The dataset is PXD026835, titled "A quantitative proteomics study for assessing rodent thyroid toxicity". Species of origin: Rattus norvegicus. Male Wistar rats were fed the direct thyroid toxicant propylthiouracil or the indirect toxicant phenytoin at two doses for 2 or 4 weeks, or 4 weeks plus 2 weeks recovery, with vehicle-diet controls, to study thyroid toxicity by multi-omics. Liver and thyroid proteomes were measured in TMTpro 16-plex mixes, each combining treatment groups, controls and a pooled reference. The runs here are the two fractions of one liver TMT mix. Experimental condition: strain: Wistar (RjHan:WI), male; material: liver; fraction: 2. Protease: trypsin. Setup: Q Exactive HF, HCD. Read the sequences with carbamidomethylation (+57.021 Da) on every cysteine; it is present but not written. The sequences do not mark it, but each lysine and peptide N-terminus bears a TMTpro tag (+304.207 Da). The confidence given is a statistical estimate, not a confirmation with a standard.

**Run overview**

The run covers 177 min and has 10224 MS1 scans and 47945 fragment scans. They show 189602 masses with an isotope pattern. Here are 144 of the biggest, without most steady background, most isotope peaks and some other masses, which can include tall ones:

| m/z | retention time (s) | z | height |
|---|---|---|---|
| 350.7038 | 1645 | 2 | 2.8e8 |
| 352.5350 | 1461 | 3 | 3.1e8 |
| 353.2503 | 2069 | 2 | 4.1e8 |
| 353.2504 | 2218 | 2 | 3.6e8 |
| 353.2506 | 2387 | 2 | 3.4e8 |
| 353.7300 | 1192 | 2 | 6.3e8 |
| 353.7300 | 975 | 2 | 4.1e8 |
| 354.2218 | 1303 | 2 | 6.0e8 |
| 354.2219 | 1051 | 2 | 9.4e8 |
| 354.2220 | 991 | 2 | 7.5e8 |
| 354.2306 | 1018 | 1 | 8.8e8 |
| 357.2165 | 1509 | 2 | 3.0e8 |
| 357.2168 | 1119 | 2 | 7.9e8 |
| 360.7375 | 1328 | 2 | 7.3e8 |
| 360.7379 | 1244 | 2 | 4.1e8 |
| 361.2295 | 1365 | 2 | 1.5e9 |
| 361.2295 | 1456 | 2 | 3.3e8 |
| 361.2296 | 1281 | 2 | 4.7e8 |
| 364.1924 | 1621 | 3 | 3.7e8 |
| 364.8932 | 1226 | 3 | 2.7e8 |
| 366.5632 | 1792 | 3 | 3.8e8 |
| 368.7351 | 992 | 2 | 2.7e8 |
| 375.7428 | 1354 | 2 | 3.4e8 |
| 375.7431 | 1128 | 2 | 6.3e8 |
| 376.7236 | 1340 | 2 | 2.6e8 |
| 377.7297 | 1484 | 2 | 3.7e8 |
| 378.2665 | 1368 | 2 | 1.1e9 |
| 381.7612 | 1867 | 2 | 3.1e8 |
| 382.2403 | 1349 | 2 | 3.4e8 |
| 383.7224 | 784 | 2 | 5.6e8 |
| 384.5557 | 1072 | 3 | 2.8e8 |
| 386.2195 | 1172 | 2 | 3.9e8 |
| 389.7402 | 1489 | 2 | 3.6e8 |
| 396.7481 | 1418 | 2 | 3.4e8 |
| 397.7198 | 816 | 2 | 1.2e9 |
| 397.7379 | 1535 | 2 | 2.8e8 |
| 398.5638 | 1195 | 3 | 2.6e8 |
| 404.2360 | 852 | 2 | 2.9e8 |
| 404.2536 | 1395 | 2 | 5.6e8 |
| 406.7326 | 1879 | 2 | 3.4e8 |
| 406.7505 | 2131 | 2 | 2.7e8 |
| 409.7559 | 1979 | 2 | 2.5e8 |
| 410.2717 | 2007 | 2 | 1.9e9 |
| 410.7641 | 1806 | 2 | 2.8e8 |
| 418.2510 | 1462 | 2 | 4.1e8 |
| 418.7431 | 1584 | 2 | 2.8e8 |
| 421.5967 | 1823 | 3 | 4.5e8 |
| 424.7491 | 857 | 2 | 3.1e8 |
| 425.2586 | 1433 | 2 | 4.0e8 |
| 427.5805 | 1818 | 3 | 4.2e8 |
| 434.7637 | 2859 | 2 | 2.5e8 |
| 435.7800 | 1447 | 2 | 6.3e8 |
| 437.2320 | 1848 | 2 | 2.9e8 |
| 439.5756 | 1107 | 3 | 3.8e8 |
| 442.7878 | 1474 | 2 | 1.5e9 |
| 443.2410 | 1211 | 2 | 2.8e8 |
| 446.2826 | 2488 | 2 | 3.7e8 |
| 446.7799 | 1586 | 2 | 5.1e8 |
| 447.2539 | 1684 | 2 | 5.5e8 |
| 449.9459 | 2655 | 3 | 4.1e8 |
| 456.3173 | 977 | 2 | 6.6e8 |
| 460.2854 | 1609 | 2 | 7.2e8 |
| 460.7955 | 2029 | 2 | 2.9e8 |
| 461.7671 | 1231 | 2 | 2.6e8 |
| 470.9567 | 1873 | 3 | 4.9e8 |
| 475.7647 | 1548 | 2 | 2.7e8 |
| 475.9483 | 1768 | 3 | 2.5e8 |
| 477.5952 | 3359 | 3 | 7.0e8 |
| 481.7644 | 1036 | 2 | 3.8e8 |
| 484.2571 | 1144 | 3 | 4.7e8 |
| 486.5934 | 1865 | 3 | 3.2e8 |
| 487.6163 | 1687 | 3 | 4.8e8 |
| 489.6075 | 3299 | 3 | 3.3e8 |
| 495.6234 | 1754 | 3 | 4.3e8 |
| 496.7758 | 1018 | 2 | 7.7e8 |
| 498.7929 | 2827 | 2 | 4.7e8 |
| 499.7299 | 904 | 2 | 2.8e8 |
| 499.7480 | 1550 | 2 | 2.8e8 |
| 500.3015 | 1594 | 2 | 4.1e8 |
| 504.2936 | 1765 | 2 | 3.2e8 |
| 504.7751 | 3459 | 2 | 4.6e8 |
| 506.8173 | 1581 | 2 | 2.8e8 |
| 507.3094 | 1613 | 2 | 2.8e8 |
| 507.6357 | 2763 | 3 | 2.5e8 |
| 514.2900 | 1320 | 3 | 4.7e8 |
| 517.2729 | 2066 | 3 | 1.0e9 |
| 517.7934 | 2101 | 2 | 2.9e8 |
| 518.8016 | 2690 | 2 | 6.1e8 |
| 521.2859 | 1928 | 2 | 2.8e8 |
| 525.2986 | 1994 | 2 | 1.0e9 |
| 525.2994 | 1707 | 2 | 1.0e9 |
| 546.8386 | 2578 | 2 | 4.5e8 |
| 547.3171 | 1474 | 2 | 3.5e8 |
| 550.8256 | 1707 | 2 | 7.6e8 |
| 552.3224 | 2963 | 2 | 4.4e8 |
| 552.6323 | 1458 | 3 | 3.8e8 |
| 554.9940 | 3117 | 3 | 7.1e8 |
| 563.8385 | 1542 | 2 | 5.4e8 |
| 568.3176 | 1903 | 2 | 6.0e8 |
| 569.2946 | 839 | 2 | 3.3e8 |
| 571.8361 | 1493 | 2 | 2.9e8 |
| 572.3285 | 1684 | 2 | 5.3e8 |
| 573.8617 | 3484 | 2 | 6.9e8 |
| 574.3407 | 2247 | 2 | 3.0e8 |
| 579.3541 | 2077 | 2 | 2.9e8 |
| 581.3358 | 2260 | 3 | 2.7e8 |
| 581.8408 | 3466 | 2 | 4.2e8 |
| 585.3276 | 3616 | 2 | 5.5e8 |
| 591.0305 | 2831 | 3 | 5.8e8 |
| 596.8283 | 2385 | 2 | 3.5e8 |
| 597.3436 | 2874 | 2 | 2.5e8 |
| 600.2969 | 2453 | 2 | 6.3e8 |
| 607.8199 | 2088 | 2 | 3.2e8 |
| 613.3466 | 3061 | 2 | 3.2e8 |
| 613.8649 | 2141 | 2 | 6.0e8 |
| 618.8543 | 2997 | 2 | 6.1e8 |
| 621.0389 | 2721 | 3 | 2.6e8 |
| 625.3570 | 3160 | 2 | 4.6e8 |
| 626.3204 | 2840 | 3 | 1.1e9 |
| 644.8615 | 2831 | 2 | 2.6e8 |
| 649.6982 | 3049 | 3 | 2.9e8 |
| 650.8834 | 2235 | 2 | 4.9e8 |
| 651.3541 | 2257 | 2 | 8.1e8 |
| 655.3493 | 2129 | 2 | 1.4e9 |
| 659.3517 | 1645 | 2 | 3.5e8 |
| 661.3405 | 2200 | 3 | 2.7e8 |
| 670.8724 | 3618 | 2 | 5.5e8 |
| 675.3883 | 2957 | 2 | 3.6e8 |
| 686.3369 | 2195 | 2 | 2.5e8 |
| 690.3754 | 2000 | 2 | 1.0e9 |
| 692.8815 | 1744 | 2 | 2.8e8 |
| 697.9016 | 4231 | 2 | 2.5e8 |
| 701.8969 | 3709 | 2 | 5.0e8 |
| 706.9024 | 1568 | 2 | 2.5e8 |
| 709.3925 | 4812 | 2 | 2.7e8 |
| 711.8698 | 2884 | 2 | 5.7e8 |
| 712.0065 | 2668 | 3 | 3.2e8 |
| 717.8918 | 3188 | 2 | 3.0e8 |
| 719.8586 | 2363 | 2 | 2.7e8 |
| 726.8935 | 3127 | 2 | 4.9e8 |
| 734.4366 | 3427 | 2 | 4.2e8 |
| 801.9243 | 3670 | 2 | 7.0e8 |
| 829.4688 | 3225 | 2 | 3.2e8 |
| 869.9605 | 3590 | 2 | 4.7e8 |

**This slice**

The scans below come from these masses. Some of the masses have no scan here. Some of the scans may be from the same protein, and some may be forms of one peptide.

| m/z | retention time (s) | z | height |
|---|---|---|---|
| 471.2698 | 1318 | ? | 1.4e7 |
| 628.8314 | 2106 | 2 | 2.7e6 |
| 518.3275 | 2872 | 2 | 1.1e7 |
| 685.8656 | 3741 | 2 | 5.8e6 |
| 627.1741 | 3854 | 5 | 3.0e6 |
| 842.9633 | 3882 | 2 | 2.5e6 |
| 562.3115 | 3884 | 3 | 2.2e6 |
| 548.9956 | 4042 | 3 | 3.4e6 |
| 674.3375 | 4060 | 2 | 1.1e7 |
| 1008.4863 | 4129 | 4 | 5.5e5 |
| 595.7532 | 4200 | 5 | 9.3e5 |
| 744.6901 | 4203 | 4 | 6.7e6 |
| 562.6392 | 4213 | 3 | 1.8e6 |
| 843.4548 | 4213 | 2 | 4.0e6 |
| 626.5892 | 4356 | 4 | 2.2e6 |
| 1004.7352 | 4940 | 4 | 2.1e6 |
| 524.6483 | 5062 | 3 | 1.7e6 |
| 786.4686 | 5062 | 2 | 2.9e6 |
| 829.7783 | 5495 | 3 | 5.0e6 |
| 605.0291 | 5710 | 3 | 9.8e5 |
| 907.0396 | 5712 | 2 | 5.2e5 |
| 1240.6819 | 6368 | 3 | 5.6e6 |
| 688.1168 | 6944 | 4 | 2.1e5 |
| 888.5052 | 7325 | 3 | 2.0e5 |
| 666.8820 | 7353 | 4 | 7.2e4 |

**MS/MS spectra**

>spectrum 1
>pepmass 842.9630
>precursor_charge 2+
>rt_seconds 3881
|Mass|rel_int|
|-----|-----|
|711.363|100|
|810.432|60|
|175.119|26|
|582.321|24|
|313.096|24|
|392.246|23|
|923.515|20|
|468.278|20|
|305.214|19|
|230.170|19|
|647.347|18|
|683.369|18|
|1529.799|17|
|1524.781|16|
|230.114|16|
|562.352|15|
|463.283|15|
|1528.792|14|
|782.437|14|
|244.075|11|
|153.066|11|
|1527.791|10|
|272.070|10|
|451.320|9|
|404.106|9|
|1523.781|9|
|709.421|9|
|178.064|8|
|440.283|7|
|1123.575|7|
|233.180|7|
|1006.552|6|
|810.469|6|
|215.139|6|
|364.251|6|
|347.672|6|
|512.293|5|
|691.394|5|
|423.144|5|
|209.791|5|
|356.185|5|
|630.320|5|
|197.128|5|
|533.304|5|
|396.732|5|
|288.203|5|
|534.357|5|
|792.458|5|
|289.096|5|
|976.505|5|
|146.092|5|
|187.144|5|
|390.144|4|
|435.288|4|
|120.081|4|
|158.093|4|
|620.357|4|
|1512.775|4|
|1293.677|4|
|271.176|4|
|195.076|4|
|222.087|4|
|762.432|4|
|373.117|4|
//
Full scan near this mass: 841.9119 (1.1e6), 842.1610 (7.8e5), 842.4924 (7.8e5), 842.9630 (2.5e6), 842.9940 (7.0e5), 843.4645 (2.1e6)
Peak assignments: 175.119: y1; 288.203: y2; 533.304: y5; 647.347: y6; 976.505: y9; 1123.575: y10; 1293.677: y12; 392.246: b1; 463.283: b2; 562.352: b3; 709.421: b4; 810.469: b5; 158.093: y1-NH3; 271.176: y2-NH3; 630.320: y6-NH3; 792.458: b5-H2O; 364.251: a1; 435.288: a2; 534.357: a3; 120.081: immonium F; 305.214: tag ion
Assignment: SAVFTVENGSTIR
Confidence: 99%
Source protein: Kynurenine/alpha-aminoadipate aminotransferase, mitochondrial (Aadat, Q64602)

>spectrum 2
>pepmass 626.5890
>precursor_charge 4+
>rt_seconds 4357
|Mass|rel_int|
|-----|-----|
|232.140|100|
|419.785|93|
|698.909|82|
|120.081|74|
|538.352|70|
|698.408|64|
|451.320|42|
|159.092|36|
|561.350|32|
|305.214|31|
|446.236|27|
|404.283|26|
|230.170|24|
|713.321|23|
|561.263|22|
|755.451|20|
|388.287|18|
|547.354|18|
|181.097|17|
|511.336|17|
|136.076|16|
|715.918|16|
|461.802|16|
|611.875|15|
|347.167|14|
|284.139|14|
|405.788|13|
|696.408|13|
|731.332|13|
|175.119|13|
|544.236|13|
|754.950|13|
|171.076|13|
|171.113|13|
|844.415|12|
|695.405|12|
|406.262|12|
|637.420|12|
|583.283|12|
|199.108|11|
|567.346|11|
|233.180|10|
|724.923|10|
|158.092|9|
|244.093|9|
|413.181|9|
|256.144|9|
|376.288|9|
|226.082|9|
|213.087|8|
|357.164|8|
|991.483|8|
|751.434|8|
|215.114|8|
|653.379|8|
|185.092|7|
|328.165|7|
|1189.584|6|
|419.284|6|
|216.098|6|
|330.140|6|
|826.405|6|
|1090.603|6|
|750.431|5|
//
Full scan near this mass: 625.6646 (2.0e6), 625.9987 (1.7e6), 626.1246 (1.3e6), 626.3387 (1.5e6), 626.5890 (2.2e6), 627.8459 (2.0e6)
Peak assignments: 175.119: y1; 232.140: y2; 347.167: y3; 446.236: y4; 561.263: y5; 406.262: b1; 419.785: b2^2; 561.350: b4^2; 724.923: b7^2; 158.092: y1-NH3; 215.114: y2-NH3; 330.140: y3-NH3; 544.236: y5-NH3; 731.332: y7-CH4SO; 844.415: y8-CH4SO; 991.483: y9-CH4SO; 1189.584: y11-CH4SO; 715.918: b7-H2O^2; 413.181: internal PWE; 120.081: immonium F; 159.092: immonium W; 305.214: tag ion
Assignment: TKPWEPTFLSM[+15.9949]DVDGR
Confidence: 90%
Source protein: Kynurenine/alpha-aminoadipate aminotransferase, mitochondrial (Aadat, Q64602)

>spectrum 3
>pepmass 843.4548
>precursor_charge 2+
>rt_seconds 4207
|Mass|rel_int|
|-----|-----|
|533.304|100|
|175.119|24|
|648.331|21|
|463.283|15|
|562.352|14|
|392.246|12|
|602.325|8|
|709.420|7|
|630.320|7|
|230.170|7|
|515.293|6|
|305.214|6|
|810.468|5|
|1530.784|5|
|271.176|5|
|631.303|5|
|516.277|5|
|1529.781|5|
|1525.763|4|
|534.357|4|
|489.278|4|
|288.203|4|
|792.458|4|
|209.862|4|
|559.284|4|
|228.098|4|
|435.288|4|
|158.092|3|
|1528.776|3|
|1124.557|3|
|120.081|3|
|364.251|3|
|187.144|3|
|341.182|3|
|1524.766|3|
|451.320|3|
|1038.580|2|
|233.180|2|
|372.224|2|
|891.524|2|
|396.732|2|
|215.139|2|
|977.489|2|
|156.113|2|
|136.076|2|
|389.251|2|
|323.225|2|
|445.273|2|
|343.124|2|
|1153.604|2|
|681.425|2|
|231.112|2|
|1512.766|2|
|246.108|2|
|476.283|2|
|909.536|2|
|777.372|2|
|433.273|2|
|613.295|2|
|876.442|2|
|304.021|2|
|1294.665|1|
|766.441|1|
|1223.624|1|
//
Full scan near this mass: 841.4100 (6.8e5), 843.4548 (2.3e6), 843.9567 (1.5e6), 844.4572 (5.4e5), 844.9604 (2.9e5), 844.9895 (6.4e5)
Compared with scan 1, the neutral mass is about 0.98 Da heavier. The peaks in common include scan 1's b1, b2, b3, b4, b5, y1, y2 and y5. Shifted by that mass: that scan's y6 to 648.331, y9 to 977.489, y10 to 1124.557, y12 to 1294.665.
Peak assignments: 175.119: y1; 288.203: y2; 389.251: y3; 476.283: y4; 533.304: y5; 648.331: y6; 777.372: y7; 876.442: y8; 977.489: y9; 1124.557: y10; 1223.624: y11; 1294.665: y12; 392.246: b1; 463.283: b2; 562.352: b3; 709.420: b4; 810.468: b5; 909.536: b6; 1038.580: b7; 1153.604: b8; 158.092: y1-NH3; 271.176: y2-NH3; 372.224: y3-NH3; 515.293: y5-H2O; 516.277: y5-NH3; 630.320: y6-H2O; 631.303: y6-NH3; 445.273: b2-H2O; 792.458: b5-H2O; 891.524: b6-H2O; 364.251: a1; 435.288: a2; 534.357: a3; 681.425: a4; 187.144: internal TI-CO; 215.139: internal TI; 228.098: internal GST-H2O; 246.108: internal GST; 120.081: immonium F; 305.214: tag ion
Assignment: SAVFTVEN[+0.9840]GSTIR
Confidence: 99%
Source protein: Kynurenine/alpha-aminoadipate aminotransferase, mitochondrial (Aadat, Q64602)

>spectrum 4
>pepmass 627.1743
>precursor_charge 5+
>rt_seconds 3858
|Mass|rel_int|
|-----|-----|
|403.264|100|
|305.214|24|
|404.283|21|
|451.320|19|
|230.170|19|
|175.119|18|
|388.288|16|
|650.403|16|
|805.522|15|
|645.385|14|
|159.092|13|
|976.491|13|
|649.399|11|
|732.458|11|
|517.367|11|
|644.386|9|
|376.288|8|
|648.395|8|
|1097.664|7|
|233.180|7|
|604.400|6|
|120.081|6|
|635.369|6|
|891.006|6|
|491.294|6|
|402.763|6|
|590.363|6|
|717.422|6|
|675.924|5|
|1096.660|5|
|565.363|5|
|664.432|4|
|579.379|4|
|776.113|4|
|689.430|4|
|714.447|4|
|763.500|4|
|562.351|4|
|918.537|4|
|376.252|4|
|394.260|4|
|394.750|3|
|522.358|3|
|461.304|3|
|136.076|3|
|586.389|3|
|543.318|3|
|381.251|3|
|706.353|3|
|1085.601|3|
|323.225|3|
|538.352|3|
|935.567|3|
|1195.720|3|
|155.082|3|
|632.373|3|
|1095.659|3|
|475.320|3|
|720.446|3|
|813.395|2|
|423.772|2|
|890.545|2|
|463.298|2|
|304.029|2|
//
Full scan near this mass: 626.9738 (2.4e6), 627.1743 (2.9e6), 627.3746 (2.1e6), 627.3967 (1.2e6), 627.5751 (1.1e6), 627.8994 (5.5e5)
Peak assignments: 175.119: y1; 805.522: y4; 403.264: y4^2; 720.446: y7^2; 891.006: y10^2; 404.283: b1; 517.367: b2; 604.400: b3; 732.458: b4; 918.537: b5; 675.924: b6^2; 776.113: b12^3; 394.260: y4-H2O^2; 394.750: y4-NH3^2; 586.389: b3-H2O; 714.447: b4-H2O; 376.288: a1; 890.545: a5; 635.369: internal DSK; 976.491: internal PEDSKD; 159.092: immonium W; 305.214: tag ion
Assignment: VLSQWKPEDSKDPTKR as its M+1 isotope
Confidence: 99%
Source protein: Kynurenine/alpha-aminoadipate aminotransferase, mitochondrial (Aadat, Q64602)

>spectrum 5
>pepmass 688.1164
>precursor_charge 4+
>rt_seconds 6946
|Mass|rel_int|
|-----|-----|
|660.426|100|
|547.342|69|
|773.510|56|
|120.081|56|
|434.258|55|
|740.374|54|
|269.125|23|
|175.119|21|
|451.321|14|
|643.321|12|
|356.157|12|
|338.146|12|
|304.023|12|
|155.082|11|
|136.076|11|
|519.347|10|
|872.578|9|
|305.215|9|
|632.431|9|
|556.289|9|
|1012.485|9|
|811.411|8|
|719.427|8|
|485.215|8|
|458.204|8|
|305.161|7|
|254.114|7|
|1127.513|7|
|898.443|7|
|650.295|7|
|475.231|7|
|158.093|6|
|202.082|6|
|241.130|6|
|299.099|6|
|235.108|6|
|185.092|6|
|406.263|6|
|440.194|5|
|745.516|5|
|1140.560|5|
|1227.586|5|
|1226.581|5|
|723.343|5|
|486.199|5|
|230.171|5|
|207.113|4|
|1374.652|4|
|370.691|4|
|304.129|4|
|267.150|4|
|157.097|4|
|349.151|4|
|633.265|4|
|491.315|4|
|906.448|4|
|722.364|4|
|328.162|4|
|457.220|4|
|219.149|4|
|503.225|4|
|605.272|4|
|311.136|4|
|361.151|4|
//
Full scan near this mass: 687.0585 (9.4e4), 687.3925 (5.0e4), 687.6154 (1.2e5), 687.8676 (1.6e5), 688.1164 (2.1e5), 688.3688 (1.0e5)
Peak assignments: 175.119: y1; 556.289: y4; 643.321: y5; 740.374: y6; 370.691: y6^2; 811.411: y7; 898.443: y8; 1012.485: y9; 1127.513: y10; 1226.581: y11; 434.258: b1; 547.342: b2; 660.426: b3; 773.510: b4; 872.578: b5; 158.093: y1-NH3; 305.161: y2-NH3; 722.364: y6-H2O; 723.343: y6-NH3; 406.263: a1; 519.347: a2; 632.431: a3; 745.516: a4; 155.082: internal PG; 157.097: internal PS-CO; 185.092: internal PS; 202.082: internal NS; 207.113: internal SF-CO; 235.108: internal SF; 269.125: internal PGN; 349.151: internal NSF; 356.157: internal PGNS; 503.225: internal PGNSF; 650.295: internal PGNSFF; 120.081: immonium F; 305.215: tag ion; 1227.586: y11+i
Assignment: EILLVPGNSFFVDNSAPSSFFR as its M+2 isotope
Confidence: 99%
Source protein: Kynurenine/alpha-aminoadipate aminotransferase, mitochondrial (Aadat, Q64602)

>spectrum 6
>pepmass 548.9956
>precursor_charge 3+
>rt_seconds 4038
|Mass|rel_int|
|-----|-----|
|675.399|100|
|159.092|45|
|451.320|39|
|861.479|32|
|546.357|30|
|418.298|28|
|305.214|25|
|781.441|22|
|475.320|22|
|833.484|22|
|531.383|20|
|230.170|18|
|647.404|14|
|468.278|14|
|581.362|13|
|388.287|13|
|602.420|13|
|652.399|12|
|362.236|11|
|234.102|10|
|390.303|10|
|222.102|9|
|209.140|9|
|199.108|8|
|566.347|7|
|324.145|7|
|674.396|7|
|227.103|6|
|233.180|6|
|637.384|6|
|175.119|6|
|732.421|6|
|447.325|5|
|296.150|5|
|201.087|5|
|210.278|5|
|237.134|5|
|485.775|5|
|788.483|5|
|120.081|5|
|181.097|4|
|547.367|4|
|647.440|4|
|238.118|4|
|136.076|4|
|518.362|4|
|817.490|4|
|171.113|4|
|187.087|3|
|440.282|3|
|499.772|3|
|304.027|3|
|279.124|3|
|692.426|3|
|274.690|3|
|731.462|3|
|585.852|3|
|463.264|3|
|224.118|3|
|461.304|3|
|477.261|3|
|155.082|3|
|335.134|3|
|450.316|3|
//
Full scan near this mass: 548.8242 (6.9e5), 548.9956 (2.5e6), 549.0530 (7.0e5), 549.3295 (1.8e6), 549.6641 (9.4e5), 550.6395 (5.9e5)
Peak assignments: 451.320: y1; 274.690: y2^2; 647.440: y3; 362.236: b1; 475.320: b2; 546.357: b3; 675.399: b4; 861.479: b5; 499.772: b6^2; 447.325: a2; 518.362: a3; 647.404: a4; 833.484: a5; 201.087: internal AE; 209.140: internal HV-CO; 237.134: internal HV; 296.150: internal WH-CO; 324.145: internal WH; 159.092: immonium W; 305.214: tag ion
Assignment: GLAEWHVPK
Confidence: 99%
Source protein: Kynurenine/alpha-aminoadipate aminotransferase, mitochondrial (Aadat, Q64602)

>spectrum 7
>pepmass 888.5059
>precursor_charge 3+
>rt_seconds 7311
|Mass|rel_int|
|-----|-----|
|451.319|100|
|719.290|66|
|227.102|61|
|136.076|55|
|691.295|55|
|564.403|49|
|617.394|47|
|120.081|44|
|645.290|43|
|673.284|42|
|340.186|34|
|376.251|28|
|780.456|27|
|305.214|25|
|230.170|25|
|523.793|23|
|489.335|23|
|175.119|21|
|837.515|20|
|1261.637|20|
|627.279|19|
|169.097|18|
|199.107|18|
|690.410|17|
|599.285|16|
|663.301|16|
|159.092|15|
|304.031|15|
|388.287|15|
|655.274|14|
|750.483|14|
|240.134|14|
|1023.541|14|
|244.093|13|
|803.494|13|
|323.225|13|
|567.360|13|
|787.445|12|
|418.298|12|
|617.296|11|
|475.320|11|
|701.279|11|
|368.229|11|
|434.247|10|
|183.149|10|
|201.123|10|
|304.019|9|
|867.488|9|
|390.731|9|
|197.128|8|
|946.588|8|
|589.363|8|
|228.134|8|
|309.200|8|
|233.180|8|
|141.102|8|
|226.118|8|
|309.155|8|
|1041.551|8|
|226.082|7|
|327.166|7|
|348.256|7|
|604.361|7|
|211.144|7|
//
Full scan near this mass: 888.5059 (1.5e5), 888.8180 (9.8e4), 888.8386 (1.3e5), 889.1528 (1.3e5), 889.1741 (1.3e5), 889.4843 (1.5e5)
Peak assignments: 451.319: y1; 564.403: y2; 750.483: y3; 837.515: y4; 376.251: b1; 489.335: b2; 617.394: b3; 780.456: b4; 867.488: b5; 1041.551: b7; 1261.637: b9; 1023.541: b7-H2O; 348.256: a1; 340.186: internal IPE; 136.076: immonium Y; 159.092: immonium W; 305.214: tag ion
Assignment: ALQYSSSYGIPELLSWLK
Confidence: 99%
Source protein: Kynurenine/alpha-aminoadipate aminotransferase, mitochondrial (Aadat, Q64602)

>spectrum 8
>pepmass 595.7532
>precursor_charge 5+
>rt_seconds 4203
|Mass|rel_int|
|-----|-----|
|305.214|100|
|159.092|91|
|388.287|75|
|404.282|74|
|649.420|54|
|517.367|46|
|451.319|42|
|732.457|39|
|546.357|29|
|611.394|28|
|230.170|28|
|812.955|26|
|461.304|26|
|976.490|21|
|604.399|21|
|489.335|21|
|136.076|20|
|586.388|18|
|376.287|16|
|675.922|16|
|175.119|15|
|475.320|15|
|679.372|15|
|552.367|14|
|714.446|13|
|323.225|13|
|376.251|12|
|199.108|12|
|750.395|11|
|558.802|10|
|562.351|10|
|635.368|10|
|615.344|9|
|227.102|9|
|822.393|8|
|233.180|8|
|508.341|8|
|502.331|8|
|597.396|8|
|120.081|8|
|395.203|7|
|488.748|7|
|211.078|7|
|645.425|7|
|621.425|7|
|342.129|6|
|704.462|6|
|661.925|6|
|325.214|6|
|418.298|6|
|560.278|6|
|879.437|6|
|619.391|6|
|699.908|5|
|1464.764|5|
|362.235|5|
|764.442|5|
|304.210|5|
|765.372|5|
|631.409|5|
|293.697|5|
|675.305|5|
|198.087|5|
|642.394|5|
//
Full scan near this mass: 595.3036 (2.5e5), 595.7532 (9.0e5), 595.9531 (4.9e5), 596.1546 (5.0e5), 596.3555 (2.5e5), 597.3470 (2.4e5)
Peak assignments: 451.319: y1; 552.367: y2; 649.420: y3; 325.214: y3^2; 764.442: y4; 642.394: y6^2; 699.908: y7^2; 812.955: y9^2; 404.282: b1; 517.367: b2; 604.399: b3; 732.457: b4; 675.922: b6^2; 631.409: y3-H2O; 586.388: b3-H2O; 714.446: b4-H2O; 376.287: a1; 704.462: a4; 199.108: internal PT; 227.102: internal PE; 342.129: internal PED; 619.391: internal WK; 635.368: internal DSK; 750.395: internal DSKD; 976.490: internal PEDSKD; 159.092: immonium W; 305.214: tag ion
Assignment: VLSQWKPEDSKDPTK
Confidence: 99%
Source protein: Kynurenine/alpha-aminoadipate aminotransferase, mitochondrial (Aadat, Q64602)

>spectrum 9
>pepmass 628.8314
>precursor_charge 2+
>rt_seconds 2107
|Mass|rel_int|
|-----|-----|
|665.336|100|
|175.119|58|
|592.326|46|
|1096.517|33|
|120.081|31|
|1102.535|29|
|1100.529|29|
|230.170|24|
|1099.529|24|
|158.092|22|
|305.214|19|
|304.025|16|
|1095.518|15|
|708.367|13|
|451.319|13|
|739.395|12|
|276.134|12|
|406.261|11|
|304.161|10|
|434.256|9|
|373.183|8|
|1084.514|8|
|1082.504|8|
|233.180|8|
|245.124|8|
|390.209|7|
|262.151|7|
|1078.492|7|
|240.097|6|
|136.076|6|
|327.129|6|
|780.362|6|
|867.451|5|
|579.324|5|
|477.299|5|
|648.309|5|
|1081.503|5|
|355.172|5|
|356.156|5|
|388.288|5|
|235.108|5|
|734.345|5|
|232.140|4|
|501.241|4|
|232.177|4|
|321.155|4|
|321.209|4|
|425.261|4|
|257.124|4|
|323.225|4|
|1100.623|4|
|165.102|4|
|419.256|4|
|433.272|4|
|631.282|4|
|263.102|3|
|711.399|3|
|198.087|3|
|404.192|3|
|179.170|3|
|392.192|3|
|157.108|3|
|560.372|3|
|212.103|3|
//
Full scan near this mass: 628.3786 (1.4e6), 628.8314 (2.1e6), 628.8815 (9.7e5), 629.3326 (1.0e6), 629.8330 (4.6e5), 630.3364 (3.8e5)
Peak assignments: 175.119: y1; 262.151: y2; 390.209: y3; 665.336: y5; 780.362: y6; 406.261: b1; 477.299: b2; 592.326: b3; 739.395: b4; 867.451: b5; 157.108: y1-H2O; 158.092: y1-NH3; 245.124: y2-NH3; 373.183: y3-NH3; 501.241: y4-NH3; 648.309: y5-NH3; 711.399: a4; 235.108: internal DF-CO; 257.124: internal QQ; 263.102: internal DF; 276.134: internal FQ; 404.192: internal FQQ; 120.081: immonium F; 305.214: tag ion
Assignment: TADFQQSR
Confidence: 99%
Source protein: Serine protease inhibitor A3N (Serpina3n, P09006)

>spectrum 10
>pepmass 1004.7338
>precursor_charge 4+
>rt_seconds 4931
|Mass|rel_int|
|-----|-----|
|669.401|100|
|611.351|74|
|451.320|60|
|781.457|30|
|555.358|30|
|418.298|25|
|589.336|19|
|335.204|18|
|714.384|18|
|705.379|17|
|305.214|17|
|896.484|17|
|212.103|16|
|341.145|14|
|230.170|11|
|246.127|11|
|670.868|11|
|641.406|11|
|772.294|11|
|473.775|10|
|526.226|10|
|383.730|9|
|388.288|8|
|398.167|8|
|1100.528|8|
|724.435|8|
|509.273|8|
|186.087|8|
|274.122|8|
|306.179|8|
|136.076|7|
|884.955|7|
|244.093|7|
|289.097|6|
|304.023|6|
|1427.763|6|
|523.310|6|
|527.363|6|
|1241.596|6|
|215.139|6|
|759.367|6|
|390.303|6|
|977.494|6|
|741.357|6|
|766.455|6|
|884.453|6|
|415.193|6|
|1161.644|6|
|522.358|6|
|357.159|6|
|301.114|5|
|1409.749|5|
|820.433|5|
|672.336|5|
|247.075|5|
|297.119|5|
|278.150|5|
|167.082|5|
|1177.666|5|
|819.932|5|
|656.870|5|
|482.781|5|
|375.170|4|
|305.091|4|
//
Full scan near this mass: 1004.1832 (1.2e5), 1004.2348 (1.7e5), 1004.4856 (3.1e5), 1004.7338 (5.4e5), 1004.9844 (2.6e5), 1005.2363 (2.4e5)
Peak assignments: 451.320: y1; 611.351: y2; 306.179: y2^2; 724.435: y3; 781.457: y4; 896.484: y5; 1241.596: y8; 418.298: b1; 555.358: b2; 669.401: b3; 335.204: b3^2; 766.455: b4; 383.730: b4^2; 482.781: b6^2; 1177.666: b8; 589.336: b8^2; 670.868: b9^2; 1427.763: b10; 714.384: b10^2; 819.932: b12^2; 884.453: b13^2; 473.775: b6-H2O^2; 523.310: b7-H2O^2; 1409.749: b10-H2O; 705.379: b10-H2O^2; 390.303: a1; 527.363: a2; 641.406: a3; 186.087: internal GQ; 212.103: internal NP; 215.139: internal IT; 244.093: internal NE; 246.127: internal LC-CO; 247.075: internal MD; 274.122: internal LC; 289.097: internal CQ; 301.114: internal NEG; 305.091: internal SGC; 341.145: internal PNE; 357.159: internal CIT-H2O; 375.170: internal CIT; 398.167: internal PNEG; 509.273: internal PPTVN; 526.226: internal PNEGQ; 672.336: internal PPTVNY; 136.076: immonium Y; 305.214: tag ion; 820.433: b12^2+i; 884.955: b13^2+i
Assignment: LHNPPTVNYSPNEGQMDLCITSGCQDGLCK as its M+2 isotope
Confidence: 80%
Other possibilities: LHNPPTVNYSPNEGQ[+0.9840]MDLCITSGCQDGLCK as its M+1 isotope (confidence 10%)
Source protein: Kynurenine/alpha-aminoadipate aminotransferase, mitochondrial (Aadat, Q64602)

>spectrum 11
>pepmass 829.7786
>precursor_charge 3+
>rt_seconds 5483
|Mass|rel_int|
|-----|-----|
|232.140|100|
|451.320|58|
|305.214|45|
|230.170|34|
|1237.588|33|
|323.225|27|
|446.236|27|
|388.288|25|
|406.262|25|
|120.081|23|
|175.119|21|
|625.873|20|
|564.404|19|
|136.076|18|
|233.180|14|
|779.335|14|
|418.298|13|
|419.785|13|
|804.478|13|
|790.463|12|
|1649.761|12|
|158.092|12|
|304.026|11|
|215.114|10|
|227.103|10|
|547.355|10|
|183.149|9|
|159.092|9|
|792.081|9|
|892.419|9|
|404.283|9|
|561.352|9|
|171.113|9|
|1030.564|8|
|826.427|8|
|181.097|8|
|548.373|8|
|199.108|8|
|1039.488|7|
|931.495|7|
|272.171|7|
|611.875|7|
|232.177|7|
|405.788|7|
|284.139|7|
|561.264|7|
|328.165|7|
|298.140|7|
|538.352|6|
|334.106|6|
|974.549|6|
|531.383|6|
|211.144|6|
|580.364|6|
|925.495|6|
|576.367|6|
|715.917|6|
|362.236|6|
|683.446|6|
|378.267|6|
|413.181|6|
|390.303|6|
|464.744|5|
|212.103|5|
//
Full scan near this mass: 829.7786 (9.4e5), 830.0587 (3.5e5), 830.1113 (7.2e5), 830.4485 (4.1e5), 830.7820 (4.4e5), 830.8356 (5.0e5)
Against scan 2, the neutral mass is about 16.01 Da lighter. The peaks in common include scan 2's b1, b2^2, b4^2, y1, y2, y4 and y5.
Peak assignments: 175.119: y1; 232.140: y2; 446.236: y4; 561.264: y5; 779.335: y7; 892.419: y8; 1039.488: y9; 1237.588: y11; 1649.761: y14; 406.262: b1; 419.785: b2^2; 561.352: b4^2; 625.873: b5^2; 158.092: y1-NH3; 215.114: y2-NH3; 715.917: b7-H2O^2; 378.267: a1; 171.113: internal PT-CO; 181.097: internal PT-H2O; 199.108: internal PT; 227.103: internal EP; 284.139: internal PW; 334.106: internal SMD; 413.181: internal PWE; 120.081: immonium F; 159.092: immonium W; 305.214: tag ion
Assignment: TKPWEPTFLSMDVDGR
Confidence: 99%
Source protein: Kynurenine/alpha-aminoadipate aminotransferase, mitochondrial (Aadat, Q64602)

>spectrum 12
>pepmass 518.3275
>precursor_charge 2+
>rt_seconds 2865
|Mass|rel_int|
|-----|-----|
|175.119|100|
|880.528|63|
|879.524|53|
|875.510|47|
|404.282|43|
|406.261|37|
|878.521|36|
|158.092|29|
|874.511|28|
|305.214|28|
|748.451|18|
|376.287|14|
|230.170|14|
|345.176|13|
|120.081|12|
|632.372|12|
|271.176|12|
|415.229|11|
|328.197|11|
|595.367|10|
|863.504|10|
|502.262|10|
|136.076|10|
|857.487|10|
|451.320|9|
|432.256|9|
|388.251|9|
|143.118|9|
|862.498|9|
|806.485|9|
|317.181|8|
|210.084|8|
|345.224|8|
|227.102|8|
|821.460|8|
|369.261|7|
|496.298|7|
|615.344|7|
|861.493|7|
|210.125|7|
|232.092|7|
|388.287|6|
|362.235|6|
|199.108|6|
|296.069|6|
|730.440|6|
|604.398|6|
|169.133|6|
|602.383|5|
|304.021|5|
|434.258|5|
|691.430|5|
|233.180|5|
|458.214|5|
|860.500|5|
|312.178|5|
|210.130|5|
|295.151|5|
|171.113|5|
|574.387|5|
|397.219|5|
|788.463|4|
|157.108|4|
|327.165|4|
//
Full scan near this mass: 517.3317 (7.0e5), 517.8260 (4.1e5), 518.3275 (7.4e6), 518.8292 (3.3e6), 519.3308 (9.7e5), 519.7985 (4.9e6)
Peak assignments: 175.119: y1; 345.224: y3; 432.256: y4; 632.372: y6; 404.282: b1; 604.398: b3; 691.430: b4; 748.451: b5; 157.108: y1-H2O; 158.092: y1-NH3; 271.176: y2-NH3; 328.197: y3-NH3; 415.229: y4-NH3; 502.262: y5-NH3; 615.344: y6-NH3; 730.440: b5-H2O; 376.287: a1; 232.092: internal SSG; 345.176: internal ISSG; 305.214: tag ion
Assignment: VISSGLR
Confidence: 98%
Source protein: Kynurenine/alpha-aminoadipate aminotransferase, mitochondrial (Aadat, Q64602)
Probable co-eluting peptide: TPVEPEVAIHR, 3+, precursor 517.97. Ions: 312.178: y2; 496.298: y4; 595.367: y5; 602.383: b3; 821.460: y7

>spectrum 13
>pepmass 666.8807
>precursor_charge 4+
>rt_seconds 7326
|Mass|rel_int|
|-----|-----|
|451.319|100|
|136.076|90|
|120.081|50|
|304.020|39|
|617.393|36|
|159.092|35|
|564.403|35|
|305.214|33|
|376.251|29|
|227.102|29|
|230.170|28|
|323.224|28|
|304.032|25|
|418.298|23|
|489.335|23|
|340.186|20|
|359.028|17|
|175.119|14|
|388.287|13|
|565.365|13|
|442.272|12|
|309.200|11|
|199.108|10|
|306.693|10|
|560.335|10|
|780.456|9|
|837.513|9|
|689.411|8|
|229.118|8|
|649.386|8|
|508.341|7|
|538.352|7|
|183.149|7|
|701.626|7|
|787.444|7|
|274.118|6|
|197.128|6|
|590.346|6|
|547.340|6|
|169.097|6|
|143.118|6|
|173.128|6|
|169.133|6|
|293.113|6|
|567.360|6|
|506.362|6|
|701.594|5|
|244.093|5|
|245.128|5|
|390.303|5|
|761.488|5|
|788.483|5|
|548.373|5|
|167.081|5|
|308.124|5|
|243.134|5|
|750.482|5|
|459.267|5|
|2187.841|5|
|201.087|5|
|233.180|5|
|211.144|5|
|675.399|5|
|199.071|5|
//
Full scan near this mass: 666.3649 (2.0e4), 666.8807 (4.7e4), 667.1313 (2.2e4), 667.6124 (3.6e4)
Peak assignments: 451.319: y1; 564.403: y2; 750.482: y3; 837.513: y4; 376.251: b1; 489.335: b2; 617.393: b3; 780.456: b4; 308.124: internal SYG; 340.186: internal IPE; 136.076: immonium Y; 159.092: immonium W; 305.214: tag ion
Assignment: ALQYSSSYGIPELLSWLK as its M+1 isotope
Confidence: 90%
Source protein: Kynurenine/alpha-aminoadipate aminotransferase, mitochondrial (Aadat, Q64602)

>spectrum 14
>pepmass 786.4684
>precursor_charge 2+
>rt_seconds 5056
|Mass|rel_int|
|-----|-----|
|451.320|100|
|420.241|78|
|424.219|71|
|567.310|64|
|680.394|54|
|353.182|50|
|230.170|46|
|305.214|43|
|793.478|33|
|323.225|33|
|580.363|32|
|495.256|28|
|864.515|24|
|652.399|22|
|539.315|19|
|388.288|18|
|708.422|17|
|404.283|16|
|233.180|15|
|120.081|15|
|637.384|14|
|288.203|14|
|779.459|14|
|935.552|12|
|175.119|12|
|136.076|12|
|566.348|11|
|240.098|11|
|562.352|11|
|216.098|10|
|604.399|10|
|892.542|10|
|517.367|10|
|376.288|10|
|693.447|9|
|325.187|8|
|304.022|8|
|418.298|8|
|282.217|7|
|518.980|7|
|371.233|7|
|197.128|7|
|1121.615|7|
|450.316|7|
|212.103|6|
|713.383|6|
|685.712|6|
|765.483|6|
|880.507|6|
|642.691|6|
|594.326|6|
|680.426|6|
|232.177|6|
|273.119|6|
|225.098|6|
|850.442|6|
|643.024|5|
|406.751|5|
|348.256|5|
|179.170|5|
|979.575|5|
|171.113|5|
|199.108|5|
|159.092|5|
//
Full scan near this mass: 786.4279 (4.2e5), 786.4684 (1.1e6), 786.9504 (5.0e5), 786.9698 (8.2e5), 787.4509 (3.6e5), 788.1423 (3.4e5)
Peak assignments: 451.320: y1; 566.348: y2; 637.384: y3; 708.422: y4; 779.459: y5; 892.542: y6; 420.241: b1; 567.310: b2; 680.394: b3; 793.478: b4; 864.515: b5; 935.552: b6; 1121.615: b8; 539.315: a2; 652.399: a3; 765.483: a4; 120.081: immonium F; 305.214: tag ion
Assignment: DFILAAADK
Confidence: 99%
Source protein: Kynurenine/alpha-aminoadipate aminotransferase, mitochondrial (Aadat, Q64602)

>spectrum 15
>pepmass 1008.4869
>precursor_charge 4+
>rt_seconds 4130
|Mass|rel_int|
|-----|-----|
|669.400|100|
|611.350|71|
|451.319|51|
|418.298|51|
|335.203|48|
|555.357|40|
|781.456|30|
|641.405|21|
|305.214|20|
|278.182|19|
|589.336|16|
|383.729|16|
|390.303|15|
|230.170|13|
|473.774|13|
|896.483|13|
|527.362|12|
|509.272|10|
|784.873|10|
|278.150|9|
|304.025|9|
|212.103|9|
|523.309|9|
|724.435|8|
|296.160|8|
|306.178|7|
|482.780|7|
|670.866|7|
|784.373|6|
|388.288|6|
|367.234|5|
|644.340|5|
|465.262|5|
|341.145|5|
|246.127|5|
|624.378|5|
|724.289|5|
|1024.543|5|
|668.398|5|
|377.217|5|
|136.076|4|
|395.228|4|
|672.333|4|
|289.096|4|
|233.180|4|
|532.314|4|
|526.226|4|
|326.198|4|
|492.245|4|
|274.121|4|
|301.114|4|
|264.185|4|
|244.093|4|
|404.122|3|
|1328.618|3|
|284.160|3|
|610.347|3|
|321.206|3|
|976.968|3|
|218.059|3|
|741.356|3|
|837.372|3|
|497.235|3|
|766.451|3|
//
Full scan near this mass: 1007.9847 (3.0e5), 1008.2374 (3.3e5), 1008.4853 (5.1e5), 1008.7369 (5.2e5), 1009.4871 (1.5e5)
Peak assignments: 451.319: y1; 611.350: y2; 306.178: y2^2; 724.435: y3; 781.456: y4; 896.483: y5; 1024.543: y6; 1328.618: y9; 418.298: b1; 555.357: b2; 278.182: b2^2; 669.400: b3; 335.203: b3^2; 766.451: b4; 383.729: b4^2; 482.780: b6^2; 532.314: b7^2; 589.336: b8^2; 670.866: b9^2; 326.198: b3-H2O^2; 473.774: b6-H2O^2; 523.309: b7-H2O^2; 390.303: a1; 527.362: a2; 641.405: a3; 212.103: internal NP; 218.059: internal GC; 244.093: internal NE; 246.127: internal LC-CO; 274.121: internal LC; 278.150: internal PPT-H2O; 289.096: internal CQ; 296.160: internal PPT; 301.114: internal NEG; 341.145: internal PNE; 395.228: internal PPTV; 404.122: internal CQD; 509.272: internal PPTVN; 526.226: internal PNEGQ; 672.333: internal PPTVNY; 136.076: immonium Y; 305.214: tag ion
Assignment: LHNPPTVNYSPNEGQM[+15.9949]DLCITSGCQDGLCK as its M+1 isotope
Confidence: 95%
Source protein: Kynurenine/alpha-aminoadipate aminotransferase, mitochondrial (Aadat, Q64602)

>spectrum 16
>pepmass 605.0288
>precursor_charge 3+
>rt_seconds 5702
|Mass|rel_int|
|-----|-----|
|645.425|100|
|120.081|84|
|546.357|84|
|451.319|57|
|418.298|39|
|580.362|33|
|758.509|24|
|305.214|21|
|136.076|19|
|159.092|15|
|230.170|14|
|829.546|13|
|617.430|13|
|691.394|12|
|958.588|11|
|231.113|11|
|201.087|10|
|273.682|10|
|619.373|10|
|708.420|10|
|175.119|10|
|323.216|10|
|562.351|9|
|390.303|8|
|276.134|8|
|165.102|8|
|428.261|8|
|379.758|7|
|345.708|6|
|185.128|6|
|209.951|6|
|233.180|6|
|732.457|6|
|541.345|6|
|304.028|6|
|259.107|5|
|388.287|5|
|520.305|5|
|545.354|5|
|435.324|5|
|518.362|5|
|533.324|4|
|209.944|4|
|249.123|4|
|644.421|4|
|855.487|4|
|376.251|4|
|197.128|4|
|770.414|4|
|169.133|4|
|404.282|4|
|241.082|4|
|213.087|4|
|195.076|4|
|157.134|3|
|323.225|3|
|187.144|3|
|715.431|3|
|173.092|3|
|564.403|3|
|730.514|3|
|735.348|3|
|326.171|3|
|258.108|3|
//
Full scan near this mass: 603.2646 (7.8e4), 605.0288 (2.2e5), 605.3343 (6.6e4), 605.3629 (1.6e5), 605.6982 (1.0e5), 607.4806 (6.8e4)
Peak assignments: 451.319: y1; 580.362: y2; 708.420: y3; 855.487: y4; 418.298: b1; 546.357: b2; 645.425: b3; 758.509: b4; 829.546: b5; 958.588: b6; 562.351: y2-H2O; 691.394: y3-NH3; 345.708: y3-H2O^2; 390.303: a1; 518.362: a2; 617.430: a3; 730.514: a4; 157.134: internal LA-CO; 173.092: internal AE-CO; 185.128: internal LA; 201.087: internal AE; 258.108: internal QE; 276.134: internal FQ; 120.081: immonium F; 305.214: tag ion
Assignment: LQVLAEFQEK
Confidence: 99%
Source protein: Serine protease inhibitor A3N (Serpina3n, P09006) (or a close relative)

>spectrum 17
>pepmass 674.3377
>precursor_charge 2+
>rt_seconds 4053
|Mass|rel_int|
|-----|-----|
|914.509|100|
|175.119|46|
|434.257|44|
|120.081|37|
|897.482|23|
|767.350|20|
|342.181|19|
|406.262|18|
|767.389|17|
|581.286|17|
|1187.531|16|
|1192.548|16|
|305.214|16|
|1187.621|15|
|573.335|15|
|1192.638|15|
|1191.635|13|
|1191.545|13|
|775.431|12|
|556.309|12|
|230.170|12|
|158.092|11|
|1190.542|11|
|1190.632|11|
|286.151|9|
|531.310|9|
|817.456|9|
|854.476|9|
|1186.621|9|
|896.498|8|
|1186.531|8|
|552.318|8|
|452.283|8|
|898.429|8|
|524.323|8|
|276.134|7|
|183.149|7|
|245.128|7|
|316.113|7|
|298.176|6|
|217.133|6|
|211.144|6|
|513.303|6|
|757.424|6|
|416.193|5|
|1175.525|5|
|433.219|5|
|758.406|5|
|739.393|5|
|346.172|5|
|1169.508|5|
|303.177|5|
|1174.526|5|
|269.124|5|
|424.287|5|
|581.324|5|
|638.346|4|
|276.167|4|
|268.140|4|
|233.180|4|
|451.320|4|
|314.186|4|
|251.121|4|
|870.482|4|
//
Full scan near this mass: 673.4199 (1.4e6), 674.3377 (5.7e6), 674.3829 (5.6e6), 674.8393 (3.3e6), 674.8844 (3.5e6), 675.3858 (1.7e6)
Peak assignments: 175.119: y1; 303.177: y2; 581.286: y4; 767.350: y6; 452.283: b1; 581.324: b2; 638.346: b3; 767.389: b4; 898.429: b5; 158.092: y1-NH3; 286.151: y2-NH3; 433.219: y3-NH3; 424.287: a1; 739.393: a4; 316.113: internal EGE; 120.081: immonium F; 305.214: tag ion
Assignment: FEGEMFQR
Confidence: 99%
Source protein: Kynurenine/alpha-aminoadipate aminotransferase, mitochondrial (Aadat, Q64602)
Probable co-eluting peptide: EPPFPLSTR, 2+, precursor 674.38. Ions: 276.167: y2; 531.310: b2; 573.335: y5; 775.431: b4; 817.456: y7; 914.509: y8

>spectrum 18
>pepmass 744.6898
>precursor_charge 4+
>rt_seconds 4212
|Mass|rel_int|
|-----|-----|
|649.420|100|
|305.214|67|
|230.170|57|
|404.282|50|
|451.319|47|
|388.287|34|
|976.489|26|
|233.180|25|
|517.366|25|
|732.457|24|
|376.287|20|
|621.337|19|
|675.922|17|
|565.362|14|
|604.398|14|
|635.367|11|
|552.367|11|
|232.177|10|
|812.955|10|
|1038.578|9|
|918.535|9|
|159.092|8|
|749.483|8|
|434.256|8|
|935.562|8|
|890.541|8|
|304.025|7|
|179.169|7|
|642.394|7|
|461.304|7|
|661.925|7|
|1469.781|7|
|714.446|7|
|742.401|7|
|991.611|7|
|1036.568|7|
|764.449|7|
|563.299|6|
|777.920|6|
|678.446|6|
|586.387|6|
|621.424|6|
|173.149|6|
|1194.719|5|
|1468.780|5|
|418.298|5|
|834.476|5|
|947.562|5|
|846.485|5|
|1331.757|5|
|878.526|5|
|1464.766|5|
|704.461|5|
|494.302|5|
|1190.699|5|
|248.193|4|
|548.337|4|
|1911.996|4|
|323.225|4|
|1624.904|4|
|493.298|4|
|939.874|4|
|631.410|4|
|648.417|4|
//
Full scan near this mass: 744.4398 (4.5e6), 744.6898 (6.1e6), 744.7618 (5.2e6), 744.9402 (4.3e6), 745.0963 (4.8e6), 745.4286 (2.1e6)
Peak assignments: 451.319: y1; 552.367: y2; 649.420: y3; 764.449: y4; 642.394: y6^2; 1624.904: y9; 812.955: y9^2; 404.282: b1; 517.366: b2; 604.398: b3; 732.457: b4; 918.535: b5; 675.922: b6^2; 846.485: b9^2; 631.410: y3-H2O; 586.387: b3-H2O; 714.446: b4-H2O; 376.287: a1; 704.461: a4; 890.541: a5; 548.337: internal KD; 635.367: internal DSK; 834.476: internal SQWK; 976.489: internal PEDSKD; 159.092: immonium W; 305.214: tag ion
Assignment: VLSQWKPEDSKDPTK as its M+1 isotope
Confidence: 99%
Source protein: Kynurenine/alpha-aminoadipate aminotransferase, mitochondrial (Aadat, Q64602)

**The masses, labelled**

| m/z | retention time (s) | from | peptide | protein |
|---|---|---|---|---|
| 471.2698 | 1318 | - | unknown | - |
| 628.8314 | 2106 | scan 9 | TADFQQSR | Serpina3n |
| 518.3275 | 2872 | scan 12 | VISSGLR | Aadat |
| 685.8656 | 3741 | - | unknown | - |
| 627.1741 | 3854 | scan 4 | VLSQWKPEDSKDPTKR as its M+1 isotope | Aadat |
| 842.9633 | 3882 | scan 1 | SAVFTVENGSTIR | Aadat |
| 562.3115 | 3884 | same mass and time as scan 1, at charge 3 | SAVFTVENGSTIR | Aadat |
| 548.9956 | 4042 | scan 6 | GLAEWHVPK | Aadat |
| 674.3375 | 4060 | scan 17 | FEGEMFQR | Aadat |
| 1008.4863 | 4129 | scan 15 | LHNPPTVNYSPNEGQM[+15.9949]DLCITSGCQDGLCK as its M+1 isotope | Aadat |
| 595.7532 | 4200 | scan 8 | VLSQWKPEDSKDPTK | Aadat |
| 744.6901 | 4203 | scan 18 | VLSQWKPEDSKDPTK as its M+1 isotope | Aadat |
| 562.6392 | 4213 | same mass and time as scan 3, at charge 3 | SAVFTVEN[+0.9840]GSTIR | Aadat |
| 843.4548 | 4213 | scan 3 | SAVFTVEN[+0.9840]GSTIR | Aadat |
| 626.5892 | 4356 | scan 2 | TKPWEPTFLSM[+15.9949]DVDGR | Aadat |
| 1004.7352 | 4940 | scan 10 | LHNPPTVNYSPNEGQMDLCITSGCQDGLCK as its M+2 isotope (uncertain) | Aadat |
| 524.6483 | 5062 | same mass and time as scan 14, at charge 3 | DFILAAADK | Aadat |
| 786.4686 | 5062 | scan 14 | DFILAAADK | Aadat |
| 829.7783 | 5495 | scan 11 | TKPWEPTFLSMDVDGR | Aadat |
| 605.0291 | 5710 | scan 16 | LQVLAEFQEK | Serpina3n (or a close relative) |
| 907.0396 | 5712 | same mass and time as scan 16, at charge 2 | LQVLAEFQEK | Serpina3n (or a close relative) |
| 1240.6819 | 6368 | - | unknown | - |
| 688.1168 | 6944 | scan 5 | EILLVPGNSFFVDNSAPSSFFR as its M+2 isotope | Aadat |
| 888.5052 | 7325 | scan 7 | ALQYSSSYGIPELLSWLK | Aadat |
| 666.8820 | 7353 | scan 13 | ALQYSSSYGIPELLSWLK as its M+1 isotope | Aadat |

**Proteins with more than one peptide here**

- Scans 1, 2, 3, 4, 5, 6, 7, 8, 10, 11, 12, 13, 14, 15, 17 and 18: 11 peptides of Kynurenine/alpha-aminoadipate aminotransferase, mitochondrial (Aadat, Q64602). These scans cover residues 50-88, 94-123, 174-189, 239-254, 264-270, 331-339, 343-351 and 378-399 of its 425 residues.
- Scans 9 and 16: 2 peptides of Serine protease inhibitor A3N (Serpina3n, P09006). These scans cover residues 145-154 and 165-172 of its 418 residues. 1 of the peptides could also come from a close relative.